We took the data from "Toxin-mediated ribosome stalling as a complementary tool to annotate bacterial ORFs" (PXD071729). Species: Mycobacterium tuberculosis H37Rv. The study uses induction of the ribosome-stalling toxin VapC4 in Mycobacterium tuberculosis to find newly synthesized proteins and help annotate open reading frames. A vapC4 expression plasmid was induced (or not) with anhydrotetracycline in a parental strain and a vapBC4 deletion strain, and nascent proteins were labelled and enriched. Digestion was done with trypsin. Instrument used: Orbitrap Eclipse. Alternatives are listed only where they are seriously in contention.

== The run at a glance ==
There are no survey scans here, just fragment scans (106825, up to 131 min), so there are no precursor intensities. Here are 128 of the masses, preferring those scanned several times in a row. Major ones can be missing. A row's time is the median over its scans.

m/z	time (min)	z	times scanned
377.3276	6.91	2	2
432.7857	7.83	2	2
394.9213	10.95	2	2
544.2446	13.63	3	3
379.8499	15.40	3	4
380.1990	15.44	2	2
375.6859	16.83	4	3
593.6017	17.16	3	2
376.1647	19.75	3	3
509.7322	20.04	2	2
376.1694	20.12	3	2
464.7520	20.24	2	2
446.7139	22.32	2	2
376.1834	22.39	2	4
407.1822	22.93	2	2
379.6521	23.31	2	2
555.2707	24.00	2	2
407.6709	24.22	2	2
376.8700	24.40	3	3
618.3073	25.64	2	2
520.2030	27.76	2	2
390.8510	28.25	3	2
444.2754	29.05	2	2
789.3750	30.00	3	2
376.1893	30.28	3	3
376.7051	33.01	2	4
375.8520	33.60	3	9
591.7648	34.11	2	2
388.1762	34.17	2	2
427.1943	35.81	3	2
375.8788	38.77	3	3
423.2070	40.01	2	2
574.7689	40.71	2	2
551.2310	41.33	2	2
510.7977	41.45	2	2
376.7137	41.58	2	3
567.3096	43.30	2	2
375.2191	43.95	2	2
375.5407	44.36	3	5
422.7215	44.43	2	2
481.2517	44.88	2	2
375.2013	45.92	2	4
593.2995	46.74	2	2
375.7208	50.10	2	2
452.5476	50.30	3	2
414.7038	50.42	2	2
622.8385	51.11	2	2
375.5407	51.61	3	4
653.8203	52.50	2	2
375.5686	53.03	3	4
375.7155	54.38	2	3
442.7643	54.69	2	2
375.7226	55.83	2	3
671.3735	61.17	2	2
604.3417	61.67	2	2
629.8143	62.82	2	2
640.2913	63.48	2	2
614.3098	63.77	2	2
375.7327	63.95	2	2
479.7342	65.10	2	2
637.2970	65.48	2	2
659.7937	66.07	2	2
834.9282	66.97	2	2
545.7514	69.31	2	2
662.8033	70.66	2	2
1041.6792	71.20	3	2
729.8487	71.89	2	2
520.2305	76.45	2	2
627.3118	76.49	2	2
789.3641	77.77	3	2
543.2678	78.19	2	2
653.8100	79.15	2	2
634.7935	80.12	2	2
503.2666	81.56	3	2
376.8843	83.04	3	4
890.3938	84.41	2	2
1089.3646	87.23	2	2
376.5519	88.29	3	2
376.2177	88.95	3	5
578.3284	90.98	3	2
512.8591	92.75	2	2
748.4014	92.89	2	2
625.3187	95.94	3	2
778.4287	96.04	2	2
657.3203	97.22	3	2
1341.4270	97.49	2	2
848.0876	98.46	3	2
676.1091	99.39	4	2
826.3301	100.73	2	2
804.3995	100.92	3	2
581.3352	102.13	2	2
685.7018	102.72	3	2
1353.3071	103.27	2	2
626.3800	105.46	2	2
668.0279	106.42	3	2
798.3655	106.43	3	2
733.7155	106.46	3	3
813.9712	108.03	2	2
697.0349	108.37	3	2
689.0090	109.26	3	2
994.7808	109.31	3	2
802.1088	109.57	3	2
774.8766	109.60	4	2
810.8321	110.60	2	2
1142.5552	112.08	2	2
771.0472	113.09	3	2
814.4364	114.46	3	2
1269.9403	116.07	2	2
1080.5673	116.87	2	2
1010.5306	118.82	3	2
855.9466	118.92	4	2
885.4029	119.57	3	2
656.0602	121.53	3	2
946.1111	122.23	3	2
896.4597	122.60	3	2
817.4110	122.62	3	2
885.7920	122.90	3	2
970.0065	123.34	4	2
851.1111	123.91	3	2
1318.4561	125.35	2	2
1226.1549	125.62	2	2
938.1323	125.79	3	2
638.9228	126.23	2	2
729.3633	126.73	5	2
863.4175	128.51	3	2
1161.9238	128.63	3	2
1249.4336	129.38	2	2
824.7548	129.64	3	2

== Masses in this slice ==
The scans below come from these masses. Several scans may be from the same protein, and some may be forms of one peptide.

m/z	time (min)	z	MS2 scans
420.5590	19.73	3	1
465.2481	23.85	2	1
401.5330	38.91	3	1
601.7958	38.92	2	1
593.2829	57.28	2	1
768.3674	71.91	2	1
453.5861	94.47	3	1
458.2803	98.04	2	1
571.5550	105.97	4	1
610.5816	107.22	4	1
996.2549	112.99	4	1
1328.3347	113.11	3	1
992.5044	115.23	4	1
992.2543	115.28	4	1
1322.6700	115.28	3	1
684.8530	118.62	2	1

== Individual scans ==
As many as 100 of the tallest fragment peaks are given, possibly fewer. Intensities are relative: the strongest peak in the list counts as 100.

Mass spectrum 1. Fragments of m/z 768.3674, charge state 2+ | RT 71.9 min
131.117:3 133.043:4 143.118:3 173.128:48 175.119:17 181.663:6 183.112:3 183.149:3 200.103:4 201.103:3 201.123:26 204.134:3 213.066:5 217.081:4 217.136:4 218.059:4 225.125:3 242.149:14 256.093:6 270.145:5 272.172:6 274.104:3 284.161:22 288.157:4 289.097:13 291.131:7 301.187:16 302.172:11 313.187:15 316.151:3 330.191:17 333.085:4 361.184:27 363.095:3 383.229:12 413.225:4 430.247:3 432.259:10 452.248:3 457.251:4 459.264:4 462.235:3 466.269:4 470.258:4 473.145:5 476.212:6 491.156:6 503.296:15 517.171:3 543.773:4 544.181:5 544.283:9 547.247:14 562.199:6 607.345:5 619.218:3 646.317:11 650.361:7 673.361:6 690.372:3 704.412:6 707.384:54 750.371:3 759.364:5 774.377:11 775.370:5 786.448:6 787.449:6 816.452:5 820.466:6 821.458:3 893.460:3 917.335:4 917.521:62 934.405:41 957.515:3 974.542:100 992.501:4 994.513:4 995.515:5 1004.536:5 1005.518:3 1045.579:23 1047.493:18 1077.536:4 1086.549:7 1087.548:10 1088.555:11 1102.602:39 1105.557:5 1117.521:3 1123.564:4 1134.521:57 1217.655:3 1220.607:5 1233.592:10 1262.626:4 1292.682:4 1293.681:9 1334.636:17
Explained peaks:
ion	m/z
imm(C(cam))	133.043
y(1)	175.119
b(3)-H2O	256.093
b(3)	274.104
int C(cam)GA	289.097
int DC(cam)G	333.085
int SDC(cam)	363.095
y(4)	432.259
y(9)^2+	459.264
b(5)-H2O	473.145
b(5)	491.156
y(5)	503.296
b(6)-H2O	544.181
b(6)	562.199
b(7)	619.218
y(6)	650.361
y(7)	707.384
parent-H2O^2+	759.364
y(8)	820.466
y(9)	917.521
y(10)-NH3	957.515
y(10)	974.542
y(11)	1045.579
y(12)	1102.602
y(13)	1262.626
Interpretation: ASDC(cam)GAGPIGFAGTVR, firm, 99%
From: Uncharacterized PPE family protein PPE20 (PPE20, P9WI23)

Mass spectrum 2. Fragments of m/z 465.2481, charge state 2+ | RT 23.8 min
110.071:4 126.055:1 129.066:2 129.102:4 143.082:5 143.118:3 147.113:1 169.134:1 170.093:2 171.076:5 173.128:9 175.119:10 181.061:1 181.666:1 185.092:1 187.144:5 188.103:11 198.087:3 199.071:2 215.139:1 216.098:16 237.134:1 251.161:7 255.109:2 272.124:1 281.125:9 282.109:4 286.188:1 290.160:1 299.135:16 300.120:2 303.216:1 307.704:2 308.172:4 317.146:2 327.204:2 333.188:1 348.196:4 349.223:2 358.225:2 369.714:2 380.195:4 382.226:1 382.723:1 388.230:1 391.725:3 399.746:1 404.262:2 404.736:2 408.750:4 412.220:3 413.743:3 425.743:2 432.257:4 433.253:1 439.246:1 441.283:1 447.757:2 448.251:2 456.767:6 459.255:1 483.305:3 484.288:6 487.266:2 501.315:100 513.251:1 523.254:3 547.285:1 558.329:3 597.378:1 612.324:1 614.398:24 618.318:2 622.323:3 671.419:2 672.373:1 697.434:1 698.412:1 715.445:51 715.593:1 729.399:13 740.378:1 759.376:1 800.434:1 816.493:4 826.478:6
Explained peaks:
ion	m/z
imm(H)	110.071
y(1)-H2O	129.102
a(2)	143.118
y(1)	147.113
b(3)-H2O	290.160
b(3)	308.172
y(6)-CH4SO^2+	348.196
y(6)^2+	380.195
y(4)-CH4SO	459.255
y(4)	523.254
y(5)	622.323
y(6)	759.376
Interpretation: GLHVTM(ox)QK, good, 90%
From: CTP synthase (pyrG, P9WHK7)

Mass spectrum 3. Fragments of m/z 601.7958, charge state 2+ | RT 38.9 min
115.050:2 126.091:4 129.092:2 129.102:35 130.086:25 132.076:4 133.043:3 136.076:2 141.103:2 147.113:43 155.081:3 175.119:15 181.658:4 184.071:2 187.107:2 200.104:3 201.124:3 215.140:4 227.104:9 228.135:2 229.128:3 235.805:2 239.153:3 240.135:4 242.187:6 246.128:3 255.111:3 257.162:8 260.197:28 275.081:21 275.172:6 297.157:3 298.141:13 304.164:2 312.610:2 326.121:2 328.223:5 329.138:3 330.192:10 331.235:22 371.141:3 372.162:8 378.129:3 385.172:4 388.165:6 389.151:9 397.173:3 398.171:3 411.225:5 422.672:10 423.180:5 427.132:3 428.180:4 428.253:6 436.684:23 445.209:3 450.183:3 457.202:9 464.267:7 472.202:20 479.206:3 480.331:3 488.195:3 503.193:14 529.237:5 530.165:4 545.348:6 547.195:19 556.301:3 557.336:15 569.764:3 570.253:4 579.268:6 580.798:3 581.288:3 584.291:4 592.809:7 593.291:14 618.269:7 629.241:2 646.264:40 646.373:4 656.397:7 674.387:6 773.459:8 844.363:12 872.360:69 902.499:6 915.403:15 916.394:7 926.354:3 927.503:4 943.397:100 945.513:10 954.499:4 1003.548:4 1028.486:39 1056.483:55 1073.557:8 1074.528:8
Explained peaks:
ion	m/z
y(1)-H2O	129.102
y(1)-NH3	130.086
a(1)	133.043
y(1)	147.113
int PE	227.104
y(2)-H2O	242.187
y(2)	260.197
int PEA	298.141
y(3)	331.235
b(6)^2+	372.162
int PEAL	411.225
b(7)^2+	436.684
y(8)^2+	464.267
b(8)^2+	472.202
b(4)-NH3	530.165
b(4)	547.195
y(5)	557.336
a(5)	618.269
b(5)-NH3	629.241
b(5)	646.264
y(6)	656.397
a(7)	844.363
b(7)	872.360
a(8)	915.403
b(8)	943.397
a(9)	1028.486
b(9)	1056.483
Interpretation: C(cam)DRDVPEALK, firm, 99%
From: CTP synthase (pyrG, P9WHK7)

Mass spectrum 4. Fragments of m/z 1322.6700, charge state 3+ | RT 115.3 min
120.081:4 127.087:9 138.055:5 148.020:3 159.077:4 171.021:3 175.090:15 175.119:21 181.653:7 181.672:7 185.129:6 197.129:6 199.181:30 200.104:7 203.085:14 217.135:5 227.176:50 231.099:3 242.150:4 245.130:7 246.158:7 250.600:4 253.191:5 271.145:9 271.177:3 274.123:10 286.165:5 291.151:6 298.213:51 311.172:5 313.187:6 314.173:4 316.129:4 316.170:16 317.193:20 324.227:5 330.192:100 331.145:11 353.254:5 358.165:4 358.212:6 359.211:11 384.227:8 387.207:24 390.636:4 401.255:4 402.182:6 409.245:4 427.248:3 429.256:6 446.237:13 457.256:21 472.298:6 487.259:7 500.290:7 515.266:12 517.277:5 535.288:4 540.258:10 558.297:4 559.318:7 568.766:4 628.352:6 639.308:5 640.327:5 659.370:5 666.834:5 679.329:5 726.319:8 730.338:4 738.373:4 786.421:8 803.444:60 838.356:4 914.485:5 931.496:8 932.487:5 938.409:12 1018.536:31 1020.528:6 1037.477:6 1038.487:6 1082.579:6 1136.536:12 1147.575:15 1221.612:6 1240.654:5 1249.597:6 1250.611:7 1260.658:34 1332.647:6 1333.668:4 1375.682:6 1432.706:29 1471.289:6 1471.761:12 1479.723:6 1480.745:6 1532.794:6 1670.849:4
Explained peaks:
ion	m/z
imm(F)	120.081
int GT	159.077
int AM-CO	175.090
y(1)	175.119
int LA	185.129
a(2)	199.181
int AQ	200.104
int AM	203.085
int PF-CO	217.135
b(2)	227.176
int TE	231.099
int PF	245.130
y(2)	246.158
int AMA	274.123
b(3)	298.213
int DVV	314.173
int LAM	316.170
y(3)	317.193
int MAQ	331.145
int PFL	358.212
int LAMA	387.207
a(4)	401.255
int AMAQ	402.182
b(4)	429.256
y(4)	446.237
a(5)	472.298
int PFLE	487.259
b(5)	500.290
int PFLEA	558.297
y(5)	559.318
b(6)	628.352
y(7)-NH3	786.421
y(7)	803.444
y(8)-NH3	914.485
y(8)	931.496
y(9)	1018.536
y(10)	1147.575
y(11)	1260.658
y(12)	1375.682
y(13)	1432.706
Interpretation: ILAMAQPDADGNRPDVVITEIGGTVGDIESQPFLEAAR, good, 90%
From: CTP synthase (pyrG, P9WHK7)

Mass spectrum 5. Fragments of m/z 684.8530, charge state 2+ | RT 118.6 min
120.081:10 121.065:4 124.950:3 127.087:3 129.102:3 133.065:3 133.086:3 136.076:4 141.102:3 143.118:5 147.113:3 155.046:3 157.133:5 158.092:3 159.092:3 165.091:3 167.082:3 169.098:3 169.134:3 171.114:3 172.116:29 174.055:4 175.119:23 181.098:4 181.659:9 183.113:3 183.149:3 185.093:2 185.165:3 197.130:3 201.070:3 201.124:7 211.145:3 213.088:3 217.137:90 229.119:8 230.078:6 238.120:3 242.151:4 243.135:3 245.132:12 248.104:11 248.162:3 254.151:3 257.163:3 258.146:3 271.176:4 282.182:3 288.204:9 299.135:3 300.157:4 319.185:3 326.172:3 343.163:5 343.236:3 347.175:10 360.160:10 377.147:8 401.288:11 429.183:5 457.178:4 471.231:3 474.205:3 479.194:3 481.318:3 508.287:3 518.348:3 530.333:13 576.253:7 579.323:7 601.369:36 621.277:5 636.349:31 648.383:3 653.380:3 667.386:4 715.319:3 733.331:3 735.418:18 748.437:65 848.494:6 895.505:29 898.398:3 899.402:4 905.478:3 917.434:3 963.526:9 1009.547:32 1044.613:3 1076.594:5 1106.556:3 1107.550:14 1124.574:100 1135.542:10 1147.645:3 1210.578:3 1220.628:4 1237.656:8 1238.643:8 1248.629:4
Explained peaks:
ion	m/z
imm(F)	120.081
y(1)-NH3	158.092
y(1)	175.119
int ID-CO	201.124
a(2)	217.137
int ID	229.119
int DN	230.078
int EI	243.135
b(2)	245.132
y(2)-NH3	271.176
y(2)	288.204
int IDN	343.163
b(3)	360.160
int DNF	377.147
y(3)	401.288
b(4)-NH3	457.178
b(4)	474.205
y(4)	530.333
y(5)	601.369
b(5)	621.277
y(6)	748.437
y(7)	895.505
y(8)	1009.547
y(9)-H2O	1106.556
y(9)-NH3	1107.550
y(9)	1124.574
y(10)-NH3	1220.628
y(10)	1237.656
Interpretation: MIDNFFAEILR, firm, 99%
From: Uncharacterized PPE family protein PPE20 (PPE20, P9WI23)

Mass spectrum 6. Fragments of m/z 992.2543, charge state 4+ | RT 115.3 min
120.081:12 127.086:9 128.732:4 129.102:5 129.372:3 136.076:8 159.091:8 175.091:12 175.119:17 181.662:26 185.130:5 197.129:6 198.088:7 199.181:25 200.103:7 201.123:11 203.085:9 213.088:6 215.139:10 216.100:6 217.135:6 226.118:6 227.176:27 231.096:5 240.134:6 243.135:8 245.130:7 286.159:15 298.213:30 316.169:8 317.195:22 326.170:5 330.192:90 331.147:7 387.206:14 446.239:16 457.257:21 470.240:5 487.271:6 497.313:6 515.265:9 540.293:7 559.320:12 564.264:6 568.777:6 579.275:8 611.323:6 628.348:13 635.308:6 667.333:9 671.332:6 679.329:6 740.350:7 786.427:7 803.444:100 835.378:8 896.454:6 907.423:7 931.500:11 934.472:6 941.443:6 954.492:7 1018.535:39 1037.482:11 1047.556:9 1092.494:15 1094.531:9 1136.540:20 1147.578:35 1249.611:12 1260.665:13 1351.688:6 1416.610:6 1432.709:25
Same neutral mass as scan 4, at another charge and at about the same time. The peaks in common include that scan's y(4), y(5), y(7), y(8), y(9), y(10), y(11) and y(13).
Explained peaks:
ion	m/z
imm(F)	120.081
int AM-CO	175.091
y(1)	175.119
int LA	185.130
int IT-H2O	197.129
int SQ-H2O	198.088
a(2)	199.181
int AQ	200.103
int TV	201.123
int AM	203.085
int PD	213.088
int IT	215.139
int SQ	216.100
int PF-CO	217.135
int QP	226.118
b(2)	227.176
int TE	231.096
int EI	243.135
int PF	245.130
b(3)	298.213
int LAM	316.169
y(3)	317.195
int MAQ	331.147
int LAMA	387.206
y(4)	446.239
y(5)	559.320
b(6)-NH3	611.323
b(6)	628.348
y(7)	803.444
y(8)	931.500
y(9)	1018.535
y(10)	1147.578
y(11)	1260.665
y(13)	1432.709
Interpretation: ILAMAQPDADGNRPDVVITEIGGTVGDIESQPFLEAAR, good, 90%
From: CTP synthase (pyrG, P9WHK7)

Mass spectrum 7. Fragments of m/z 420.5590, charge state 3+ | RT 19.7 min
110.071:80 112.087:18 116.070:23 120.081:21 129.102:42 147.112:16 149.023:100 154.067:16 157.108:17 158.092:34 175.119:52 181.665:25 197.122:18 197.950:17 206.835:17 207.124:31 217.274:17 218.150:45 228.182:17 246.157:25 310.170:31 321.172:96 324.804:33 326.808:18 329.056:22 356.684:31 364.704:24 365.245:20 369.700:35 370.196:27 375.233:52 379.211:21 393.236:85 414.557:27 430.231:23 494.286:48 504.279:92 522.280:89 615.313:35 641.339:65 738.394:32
Explained peaks:
ion	m/z
imm(H)	110.071
imm(R-NH3)	112.087
b(2)-NH3^2+	120.081
y(1)-H2O	157.108
y(1)-NH3	158.092
y(1)	175.119
b(3)^2+	197.122
a(2)	228.182
b(5)^2+	310.170
y(5)^2+	321.172
a(3)	365.245
y(6)^2+	369.700
y(3)	375.233
b(3)	393.236
parent-H2O^3+	414.557
a(4)	494.286
y(4)	504.279
b(4)	522.280
y(5)	641.339
y(6)	738.394
Interpretation: RVHEPHETVR, firm, 99%
From: CTP synthase (pyrG, P9WHK7)

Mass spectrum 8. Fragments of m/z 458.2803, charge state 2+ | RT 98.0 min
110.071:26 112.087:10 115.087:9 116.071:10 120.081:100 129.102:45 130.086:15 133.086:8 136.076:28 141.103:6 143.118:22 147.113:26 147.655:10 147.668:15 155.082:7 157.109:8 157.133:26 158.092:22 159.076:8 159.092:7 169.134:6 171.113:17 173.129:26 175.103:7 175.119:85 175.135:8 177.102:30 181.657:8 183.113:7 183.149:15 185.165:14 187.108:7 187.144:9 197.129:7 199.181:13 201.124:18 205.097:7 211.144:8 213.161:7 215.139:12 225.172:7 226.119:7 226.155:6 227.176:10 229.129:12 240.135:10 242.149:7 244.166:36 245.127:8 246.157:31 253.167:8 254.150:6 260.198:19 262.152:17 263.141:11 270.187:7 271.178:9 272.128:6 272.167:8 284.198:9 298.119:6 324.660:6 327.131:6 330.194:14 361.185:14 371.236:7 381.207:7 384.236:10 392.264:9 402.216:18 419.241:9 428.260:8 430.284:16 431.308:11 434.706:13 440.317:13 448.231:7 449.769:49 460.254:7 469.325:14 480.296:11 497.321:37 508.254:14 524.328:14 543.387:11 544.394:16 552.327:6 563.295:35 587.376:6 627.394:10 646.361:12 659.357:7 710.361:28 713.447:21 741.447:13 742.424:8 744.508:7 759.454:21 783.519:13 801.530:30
Explained peaks:
ion	m/z
imm(R-NH3)	112.087
imm(F)	120.081
y(1)-H2O	157.109
y(1)-NH3	158.092
y(1)	175.119
b(2)-NH3	253.167
b(3)	384.236
y(3)-NH3	402.216
y(3)	419.241
parent-NH3^2+	449.769
a(4)	469.325
b(4)-NH3	480.296
b(4)	497.321
y(5)	646.361
a(6)	713.447
b(6)	741.447
y(6)-NH3	742.424
y(6)	759.454
Interpretation: RLNLPFR, firm, 99%
From: CTP synthase (pyrG, P9WHK7)

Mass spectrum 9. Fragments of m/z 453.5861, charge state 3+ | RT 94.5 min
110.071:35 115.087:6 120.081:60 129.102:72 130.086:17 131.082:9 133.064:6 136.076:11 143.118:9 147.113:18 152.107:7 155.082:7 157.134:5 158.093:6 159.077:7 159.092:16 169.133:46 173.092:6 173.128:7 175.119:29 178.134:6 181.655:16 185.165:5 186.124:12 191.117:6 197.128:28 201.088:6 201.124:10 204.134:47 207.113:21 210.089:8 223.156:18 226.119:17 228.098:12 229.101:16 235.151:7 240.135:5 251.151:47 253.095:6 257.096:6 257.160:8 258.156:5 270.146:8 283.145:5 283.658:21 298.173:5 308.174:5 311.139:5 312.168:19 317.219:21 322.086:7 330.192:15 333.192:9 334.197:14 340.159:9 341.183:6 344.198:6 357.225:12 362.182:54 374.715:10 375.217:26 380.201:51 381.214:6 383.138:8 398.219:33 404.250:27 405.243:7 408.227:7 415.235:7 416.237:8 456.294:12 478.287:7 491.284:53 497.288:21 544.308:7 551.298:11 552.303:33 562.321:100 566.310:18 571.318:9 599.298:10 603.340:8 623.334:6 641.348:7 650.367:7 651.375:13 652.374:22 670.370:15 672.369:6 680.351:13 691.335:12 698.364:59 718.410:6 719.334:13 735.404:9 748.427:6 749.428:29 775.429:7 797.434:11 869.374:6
Explained peaks:
ion	m/z
imm(H)	110.071
imm(F)	120.081
y(1)-H2O	129.102
y(1)-NH3	130.086
int AS-CO	131.082
y(1)	147.113
int AS	159.077
int SL-CO	173.128
y(2)-H2O	186.124
int SL	201.124
y(2)	204.134
a(2)	223.156
b(2)	251.151
b(5)-H2O^2+	283.658
b(6)-H2O^2+	312.168
y(3)	317.219
b(3)	398.219
y(4)	404.250
y(5)	491.284
b(4)	497.288
y(6)-H2O	544.308
y(6)	562.321
b(5)-H2O	566.310
b(6)-H2O	623.334
b(6)	641.348
a(7)	670.370
b(7)-H2O	680.351
b(7)	698.364
y(8)	718.410
y(9)	775.429
b(8)	797.434
Interpretation: HLFVSGGVASSLGK, firm, 99%
From: CTP synthase (pyrG, P9WHK7)

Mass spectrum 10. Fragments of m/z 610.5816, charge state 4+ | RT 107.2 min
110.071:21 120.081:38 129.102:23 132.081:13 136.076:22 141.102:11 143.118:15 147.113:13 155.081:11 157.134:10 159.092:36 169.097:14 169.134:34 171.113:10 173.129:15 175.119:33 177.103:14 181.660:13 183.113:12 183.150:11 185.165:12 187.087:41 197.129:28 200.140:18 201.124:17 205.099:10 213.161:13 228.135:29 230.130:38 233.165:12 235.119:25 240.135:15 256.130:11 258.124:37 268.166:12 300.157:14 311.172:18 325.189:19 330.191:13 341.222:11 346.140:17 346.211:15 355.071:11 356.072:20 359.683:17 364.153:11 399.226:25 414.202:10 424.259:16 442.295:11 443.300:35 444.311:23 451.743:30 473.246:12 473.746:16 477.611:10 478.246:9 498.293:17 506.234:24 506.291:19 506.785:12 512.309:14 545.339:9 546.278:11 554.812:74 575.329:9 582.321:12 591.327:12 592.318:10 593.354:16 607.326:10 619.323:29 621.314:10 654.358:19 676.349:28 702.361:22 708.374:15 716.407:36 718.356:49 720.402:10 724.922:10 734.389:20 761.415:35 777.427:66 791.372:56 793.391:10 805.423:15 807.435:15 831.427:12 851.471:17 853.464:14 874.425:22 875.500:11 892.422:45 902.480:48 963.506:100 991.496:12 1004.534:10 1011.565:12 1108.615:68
Explained peaks:
ion	m/z
imm(H)	110.071
imm(Y)	136.076
y(1)	175.119
y(3)-NH3^2+	200.140
int QVI	341.222
a(4)	478.246
b(4)	506.234
y(8)^2+	506.291
y(4)	545.339
y(9)^2+	554.812
a(5)	591.327
b(5)	619.323
b(6)	676.349
y(12)-NH3^2+	716.407
y(12)^2+	724.922
y(6)	761.415
b(7)	791.372
b(15)-NH3^2+	831.427
b(8)	892.422
y(16)-NH3^2+	902.480
b(9)	991.496
y(8)	1011.565
y(9)	1108.615
Interpretation: RGEYLGDTVQVIPHITDEIKR, firm, 99%
From: CTP synthase (pyrG, P9WHK7)
Probably mixed in: AWWGNFLAQK [z=2] - y(1) 147.113, b(2) 258.124, y(3) 346.211, y(6) 720.402, y(7) 777.427, y(8) 963.506

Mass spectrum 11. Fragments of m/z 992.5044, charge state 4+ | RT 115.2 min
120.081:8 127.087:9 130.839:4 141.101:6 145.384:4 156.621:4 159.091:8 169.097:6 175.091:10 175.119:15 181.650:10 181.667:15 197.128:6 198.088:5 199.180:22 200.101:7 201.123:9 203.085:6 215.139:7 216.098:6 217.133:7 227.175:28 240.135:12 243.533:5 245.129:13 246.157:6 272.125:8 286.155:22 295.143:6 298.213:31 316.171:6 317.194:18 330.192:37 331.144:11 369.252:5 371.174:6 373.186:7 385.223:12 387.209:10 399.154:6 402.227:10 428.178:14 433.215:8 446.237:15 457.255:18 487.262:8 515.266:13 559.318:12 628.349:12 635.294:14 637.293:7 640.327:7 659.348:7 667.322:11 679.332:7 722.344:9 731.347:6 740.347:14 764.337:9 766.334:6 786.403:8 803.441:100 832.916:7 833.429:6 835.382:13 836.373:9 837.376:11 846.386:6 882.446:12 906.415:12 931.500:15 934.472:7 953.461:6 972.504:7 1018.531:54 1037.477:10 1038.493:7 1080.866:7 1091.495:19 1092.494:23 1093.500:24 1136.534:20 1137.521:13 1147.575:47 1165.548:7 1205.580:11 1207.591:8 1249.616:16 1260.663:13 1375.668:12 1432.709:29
Explained peaks:
ion	m/z
imm(F)	120.081
int AM-CO	175.091
y(1)	175.119
int IT-H2O	197.128
int SQ-H2O	198.088
a(2)	199.180
int AQ	200.101
int TV	201.123
int AM	203.085
int IT	215.139
int SQ	216.098
int PF-CO	217.133
b(2)	227.175
int PF	245.129
y(2)	246.157
int VGD	272.125
b(3)	298.213
int LAM	316.171
y(3)	317.194
int MAQ	331.144
int QPF	373.186
int LAMA	387.209
int PDAD	399.154
y(7)^2+	402.227
y(4)	446.237
y(5)	559.318
b(6)	628.349
y(7)	803.441
b(16)^2+	832.916
b(17)^2+	882.446
y(8)	931.500
y(9)	1018.531
y(10)	1147.575
y(11)	1260.663
y(13)	1432.709
Interpretation: ILAMAQPDADGNRPDVVITEIGGTVGDIESQPFLEAAR with an M+1 precursor, good, 90%
From: CTP synthase (pyrG, P9WHK7)

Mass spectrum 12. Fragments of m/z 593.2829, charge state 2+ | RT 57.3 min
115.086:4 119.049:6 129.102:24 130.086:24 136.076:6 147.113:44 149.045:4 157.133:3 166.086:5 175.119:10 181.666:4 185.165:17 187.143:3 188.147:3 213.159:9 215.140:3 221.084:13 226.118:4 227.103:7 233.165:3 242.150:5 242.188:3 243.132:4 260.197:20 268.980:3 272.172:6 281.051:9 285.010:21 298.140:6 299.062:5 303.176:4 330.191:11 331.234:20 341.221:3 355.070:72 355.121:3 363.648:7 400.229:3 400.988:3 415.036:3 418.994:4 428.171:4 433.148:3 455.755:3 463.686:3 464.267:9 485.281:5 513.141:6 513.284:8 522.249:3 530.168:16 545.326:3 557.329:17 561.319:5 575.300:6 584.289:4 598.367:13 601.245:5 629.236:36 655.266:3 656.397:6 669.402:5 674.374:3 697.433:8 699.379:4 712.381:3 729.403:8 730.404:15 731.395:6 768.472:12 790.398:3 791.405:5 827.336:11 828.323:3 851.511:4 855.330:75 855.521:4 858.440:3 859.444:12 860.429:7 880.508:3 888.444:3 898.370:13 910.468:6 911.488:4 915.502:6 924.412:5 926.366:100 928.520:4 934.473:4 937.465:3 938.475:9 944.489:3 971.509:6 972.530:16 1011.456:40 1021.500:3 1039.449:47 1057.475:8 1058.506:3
Relative to scan 3, this peptide measures about 17.03 Da lighter. Recurring here: scan 3's y(1), y(2), y(3), y(5), y(6) and y(8)^2+. Shifted by that mass, divided by the ion's charge: scan 3's b(4) to 530.168, b(5) to 629.236, b(6)^2+ to 363.648, b(7) to 855.330, b(7)^2+ to 428.171.
Explained peaks:
ion	m/z
y(1)-H2O	129.102
y(1)-NH3	130.086
y(1)	147.113
int PE	227.103
y(2)-H2O	242.188
y(2)	260.197
int PEA	298.140
y(3)	331.234
b(6)^2+	363.648
b(7)^2+	428.171
y(8)-NH3^2+	455.755
b(8)^2+	463.686
y(8)^2+	464.267
b(4)-NH3	513.141
b(4)	530.168
y(5)	557.329
b(5)	629.236
y(6)	656.397
a(7)	827.336
b(7)	855.330
a(8)	898.370
b(8)	926.366
a(9)	1011.456
b(9)	1039.449
Interpretation: C(pyrocam)DRDVPEALK, fair, 75%
From: CTP synthase (pyrG, P9WHK7), if the peptide is right

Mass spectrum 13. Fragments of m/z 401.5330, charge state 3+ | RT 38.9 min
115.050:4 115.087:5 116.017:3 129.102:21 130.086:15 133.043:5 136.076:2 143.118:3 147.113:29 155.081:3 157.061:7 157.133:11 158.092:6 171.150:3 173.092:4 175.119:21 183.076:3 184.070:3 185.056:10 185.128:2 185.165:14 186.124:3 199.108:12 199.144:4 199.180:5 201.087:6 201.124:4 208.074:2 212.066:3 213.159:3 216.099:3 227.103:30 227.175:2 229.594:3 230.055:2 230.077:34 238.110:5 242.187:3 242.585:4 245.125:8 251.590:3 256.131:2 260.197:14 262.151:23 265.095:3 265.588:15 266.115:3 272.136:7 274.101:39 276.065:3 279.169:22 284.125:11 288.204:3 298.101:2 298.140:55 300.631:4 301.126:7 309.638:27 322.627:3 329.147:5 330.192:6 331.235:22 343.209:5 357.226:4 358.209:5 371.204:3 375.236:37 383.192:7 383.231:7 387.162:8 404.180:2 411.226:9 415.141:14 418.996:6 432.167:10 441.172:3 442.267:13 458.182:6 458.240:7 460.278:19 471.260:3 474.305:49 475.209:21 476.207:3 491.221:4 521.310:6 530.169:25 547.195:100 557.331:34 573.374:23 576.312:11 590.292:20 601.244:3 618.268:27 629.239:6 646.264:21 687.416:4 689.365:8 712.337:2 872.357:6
Same neutral mass as scan 3, at another charge and at about the same time. Recurring here: that scan's b(4), b(5), b(7), y(1), y(2), y(3) and y(5).
Explained peaks:
ion	m/z
y(1)-H2O	129.102
y(1)-NH3	130.086
a(1)	133.043
y(1)	147.113
b(3)-NH3^2+	208.074
y(2)-H2O	242.187
y(2)	260.197
b(4)-H2O^2+	265.095
b(4)-NH3^2+	265.588
b(4)^2+	274.101
b(2)	276.065
y(5)^2+	279.169
int PEA	298.140
y(3)	331.235
int RDV	371.204
int DRD	387.162
int PEAL	411.226
b(3)-NH3	415.141
b(3)	432.167
y(4)-H2O	442.267
y(4)	460.278
b(4)-NH3	530.169
b(4)	547.195
y(5)	557.331
a(5)	618.268
b(5)-NH3	629.239
b(5)	646.264
b(7)	872.357
Interpretation: C(cam)DRDVPEALK, firm, 99%
From: CTP synthase (pyrG, P9WHK7)

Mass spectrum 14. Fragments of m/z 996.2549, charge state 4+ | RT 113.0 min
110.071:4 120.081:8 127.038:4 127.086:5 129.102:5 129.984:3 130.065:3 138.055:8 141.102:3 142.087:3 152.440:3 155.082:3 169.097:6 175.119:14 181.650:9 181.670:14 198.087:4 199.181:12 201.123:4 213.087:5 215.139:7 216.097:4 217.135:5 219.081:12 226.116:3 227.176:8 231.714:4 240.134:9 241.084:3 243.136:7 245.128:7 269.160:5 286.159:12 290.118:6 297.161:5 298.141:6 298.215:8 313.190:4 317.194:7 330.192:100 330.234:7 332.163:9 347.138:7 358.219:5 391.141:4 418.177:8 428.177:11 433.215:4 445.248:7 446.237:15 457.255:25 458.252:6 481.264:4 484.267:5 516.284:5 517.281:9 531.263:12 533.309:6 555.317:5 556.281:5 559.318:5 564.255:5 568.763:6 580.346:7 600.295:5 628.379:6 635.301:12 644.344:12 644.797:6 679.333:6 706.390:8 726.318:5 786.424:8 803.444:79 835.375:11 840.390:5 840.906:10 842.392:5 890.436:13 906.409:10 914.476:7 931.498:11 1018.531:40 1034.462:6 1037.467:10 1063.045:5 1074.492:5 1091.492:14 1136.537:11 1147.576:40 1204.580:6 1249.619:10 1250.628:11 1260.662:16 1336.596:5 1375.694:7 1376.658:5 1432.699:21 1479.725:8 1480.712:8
Against scan 4, the neutral mass is about 16.00 Da heavier. Recurring here: that scan's y(5), y(7), y(8), y(9), y(10), y(11), y(12) and y(13). Shifted by that mass: scan 4's b(4) to 445.248, b(5) to 516.284, b(6) to 644.344.
Explained peaks:
ion	m/z
imm(F)	120.081
y(1)	175.119
int SQ-H2O	198.087
a(2)	199.181
int TV	201.123
int PD	213.087
int IT	215.139
int SQ	216.097
int PF-CO	217.135
int AM(ox)	219.081
b(2)	227.176
int EI	243.136
int PF	245.128
int AM(ox)A	290.118
b(3)	298.215
y(3)	317.194
int LAM(ox)	332.163
int M(ox)AQ	347.138
int AM(ox)AQ	418.177
b(4)	445.248
y(4)	446.237
b(5)	516.284
y(5)	559.318
b(6)-CH4SO	580.346
b(6)	644.344
y(6)	706.390
y(7)	803.444
b(16)^2+	840.906
b(17)^2+	890.436
y(8)-NH3	914.476
y(8)	931.498
y(9)	1018.531
y(10)	1147.576
y(11)	1260.662
y(12)	1375.694
y(13)	1432.699
Interpretation: ILAM(ox)AQPDADGNRPDVVITEIGGTVGDIESQPFLEAAR, firm, 99%
From: CTP synthase (pyrG, P9WHK7)

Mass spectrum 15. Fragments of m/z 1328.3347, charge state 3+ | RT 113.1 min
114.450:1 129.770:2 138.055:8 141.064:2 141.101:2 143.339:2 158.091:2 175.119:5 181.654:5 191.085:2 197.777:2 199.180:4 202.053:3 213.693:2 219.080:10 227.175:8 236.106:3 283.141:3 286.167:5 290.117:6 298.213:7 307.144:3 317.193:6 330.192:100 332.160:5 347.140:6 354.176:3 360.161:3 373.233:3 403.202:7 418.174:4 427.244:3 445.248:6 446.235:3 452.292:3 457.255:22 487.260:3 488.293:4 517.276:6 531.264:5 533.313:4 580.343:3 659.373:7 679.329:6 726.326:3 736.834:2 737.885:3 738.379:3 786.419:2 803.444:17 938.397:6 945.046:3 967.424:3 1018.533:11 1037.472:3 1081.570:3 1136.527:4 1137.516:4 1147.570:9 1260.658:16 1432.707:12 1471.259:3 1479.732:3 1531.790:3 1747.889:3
Explained peaks:
ion	m/z
y(1)-NH3	158.091
y(1)	175.119
a(2)	199.180
b(2)	227.175
int AM(ox)A	290.117
b(3)	298.213
y(3)	317.193
int M(ox)AQ	347.140
int LAM(ox)A	403.202
int AM(ox)AQ	418.174
b(4)	445.248
y(4)	446.235
b(6)-CH4SO	580.343
y(7)-NH3	786.419
y(7)	803.444
y(9)	1018.533
y(10)	1147.570
y(11)	1260.658
y(13)	1432.707
Interpretation: ILAM(ox)AQPDADGNRPDVVITEIGGTVGDIESQPFLEAAR with an M+1 precursor, fair, 80% / ILAM(ox)AQPDADGN(deam)RPDVVITEIGGTVGDIESQPFLEAAR, speculative, 10%
Either deamidation, or the instrument picked a heavier isotope.
From: CTP synthase (pyrG, P9WHK7)

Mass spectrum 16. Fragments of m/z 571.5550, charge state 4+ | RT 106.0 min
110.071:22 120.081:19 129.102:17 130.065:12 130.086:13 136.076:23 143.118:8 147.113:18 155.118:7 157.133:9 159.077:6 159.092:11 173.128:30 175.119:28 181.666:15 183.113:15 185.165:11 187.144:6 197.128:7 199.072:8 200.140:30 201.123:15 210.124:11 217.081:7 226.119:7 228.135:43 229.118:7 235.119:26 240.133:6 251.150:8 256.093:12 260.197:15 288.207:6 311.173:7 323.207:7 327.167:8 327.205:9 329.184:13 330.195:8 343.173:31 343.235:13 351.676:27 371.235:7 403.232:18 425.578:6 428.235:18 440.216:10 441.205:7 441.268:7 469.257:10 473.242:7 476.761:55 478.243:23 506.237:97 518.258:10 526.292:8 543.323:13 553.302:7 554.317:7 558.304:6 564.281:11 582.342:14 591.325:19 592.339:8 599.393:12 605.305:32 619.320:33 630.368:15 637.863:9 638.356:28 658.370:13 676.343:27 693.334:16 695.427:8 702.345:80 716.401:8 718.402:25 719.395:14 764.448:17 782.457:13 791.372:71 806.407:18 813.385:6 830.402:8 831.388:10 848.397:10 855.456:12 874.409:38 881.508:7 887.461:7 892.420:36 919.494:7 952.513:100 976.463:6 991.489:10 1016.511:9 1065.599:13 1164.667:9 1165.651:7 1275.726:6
Relative to scan 10, this peptide measures about 156.11 Da lighter. Shared peaks include scan 10's b(4), b(5), b(6), b(7), b(8) and b(9). Shifted by that mass, divided by the ion's charge: scan 10's y(8) to 855.456 (y(7) here), y(8)^2+ to 428.235 (y(7)^2+ here), y(9) to 952.513 (y(8) here), y(9)^2+ to 476.761 (y(8)^2+ here).
Explained peaks:
ion	m/z
imm(H)	110.071
y(1)-H2O	129.102
y(1)-NH3	130.086
imm(Y)	136.076
y(1)	147.113
int TV-CO	173.128
int TV-H2O	183.113
int DT-H2O	199.072
int VQ-CO	200.140
int TV	201.123
int DT	217.081
int VQ	228.135
int PH	235.119
int HI	251.150
y(2)	260.197
int TVQ-H2O	311.173
int VQV	327.205
int TVQ	329.184
b(3)	343.173
y(3)-H2O	371.235
y(7)^2+	428.235
y(8)^2+	476.761
a(4)	478.243
b(4)	506.237
int PHITD	564.281
a(5)	591.325
b(5)	619.320
y(11)-H2O^2+	637.863
y(11)-NH3^2+	638.356
b(6)	676.343
y(6)	718.402
b(7)	791.372
y(7)	855.456
b(8)-H2O	874.409
b(8)	892.420
y(8)	952.513
b(9)	991.489
y(9)	1065.599
y(10)	1164.667
Interpretation: RGEYLGDTVQVIPHITDEIK, firm, 99%
From: CTP synthase (pyrG, P9WHK7)
Probably mixed in: IAFHLLSVEPSDIDR [z=3] - y(1) 175.119, y(3) 403.232, b(4) 469.257, y(4) 518.258, b(5) 582.342, b(6) 695.427, y(6) 702.345, b(7) 782.457, y(7) 831.388

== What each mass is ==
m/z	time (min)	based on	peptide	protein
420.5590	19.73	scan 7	RVHEPHETVR	pyrG
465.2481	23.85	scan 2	GLHVTM(ox)QK	pyrG
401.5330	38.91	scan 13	C(cam)DRDVPEALK	pyrG
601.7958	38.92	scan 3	C(cam)DRDVPEALK	pyrG
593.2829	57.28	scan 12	C(pyrocam)DRDVPEALK (uncertain)	pyrG, if the peptide is right
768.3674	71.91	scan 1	ASDC(cam)GAGPIGFAGTVR	PPE20
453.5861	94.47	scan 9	HLFVSGGVASSLGK	pyrG
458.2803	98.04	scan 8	RLNLPFR	pyrG
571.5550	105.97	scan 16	RGEYLGDTVQVIPHITDEIK	pyrG
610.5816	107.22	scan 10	RGEYLGDTVQVIPHITDEIKR	pyrG
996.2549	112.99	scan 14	ILAM(ox)AQPDADGNRPDVVITEIGGTVGDIESQPFLEAAR	pyrG
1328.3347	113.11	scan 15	ILAM(ox)AQPDADGNRPDVVITEIGGTVGDIESQPFLEAAR with an M+1 precursor (uncertain)	pyrG
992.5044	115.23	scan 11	ILAMAQPDADGNRPDVVITEIGGTVGDIESQPFLEAAR with an M+1 precursor	pyrG
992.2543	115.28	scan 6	ILAMAQPDADGNRPDVVITEIGGTVGDIESQPFLEAAR	pyrG
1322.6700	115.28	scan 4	ILAMAQPDADGNRPDVVITEIGGTVGDIESQPFLEAAR	pyrG
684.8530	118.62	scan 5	MIDNFFAEILR	PPE20

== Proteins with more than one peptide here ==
- Scans 1 and 5: 2 peptides of Uncharacterized PPE family protein PPE20 (PPE20, P9WI23). These scans cover residues 208-218 and 482-497 of its 539 residues.
- Scans 2, 3, 4, 6, 7, 8, 9, 10, 11, 13, 14, 15 and 16: 8 peptides of CTP synthase (pyrG, P9WHK7). These scans cover residues 11-24, 39-46, 111-131, 133-170, 224-233, 275-281 and 294-303 of its 586 residues. Scan 12 may belong here too.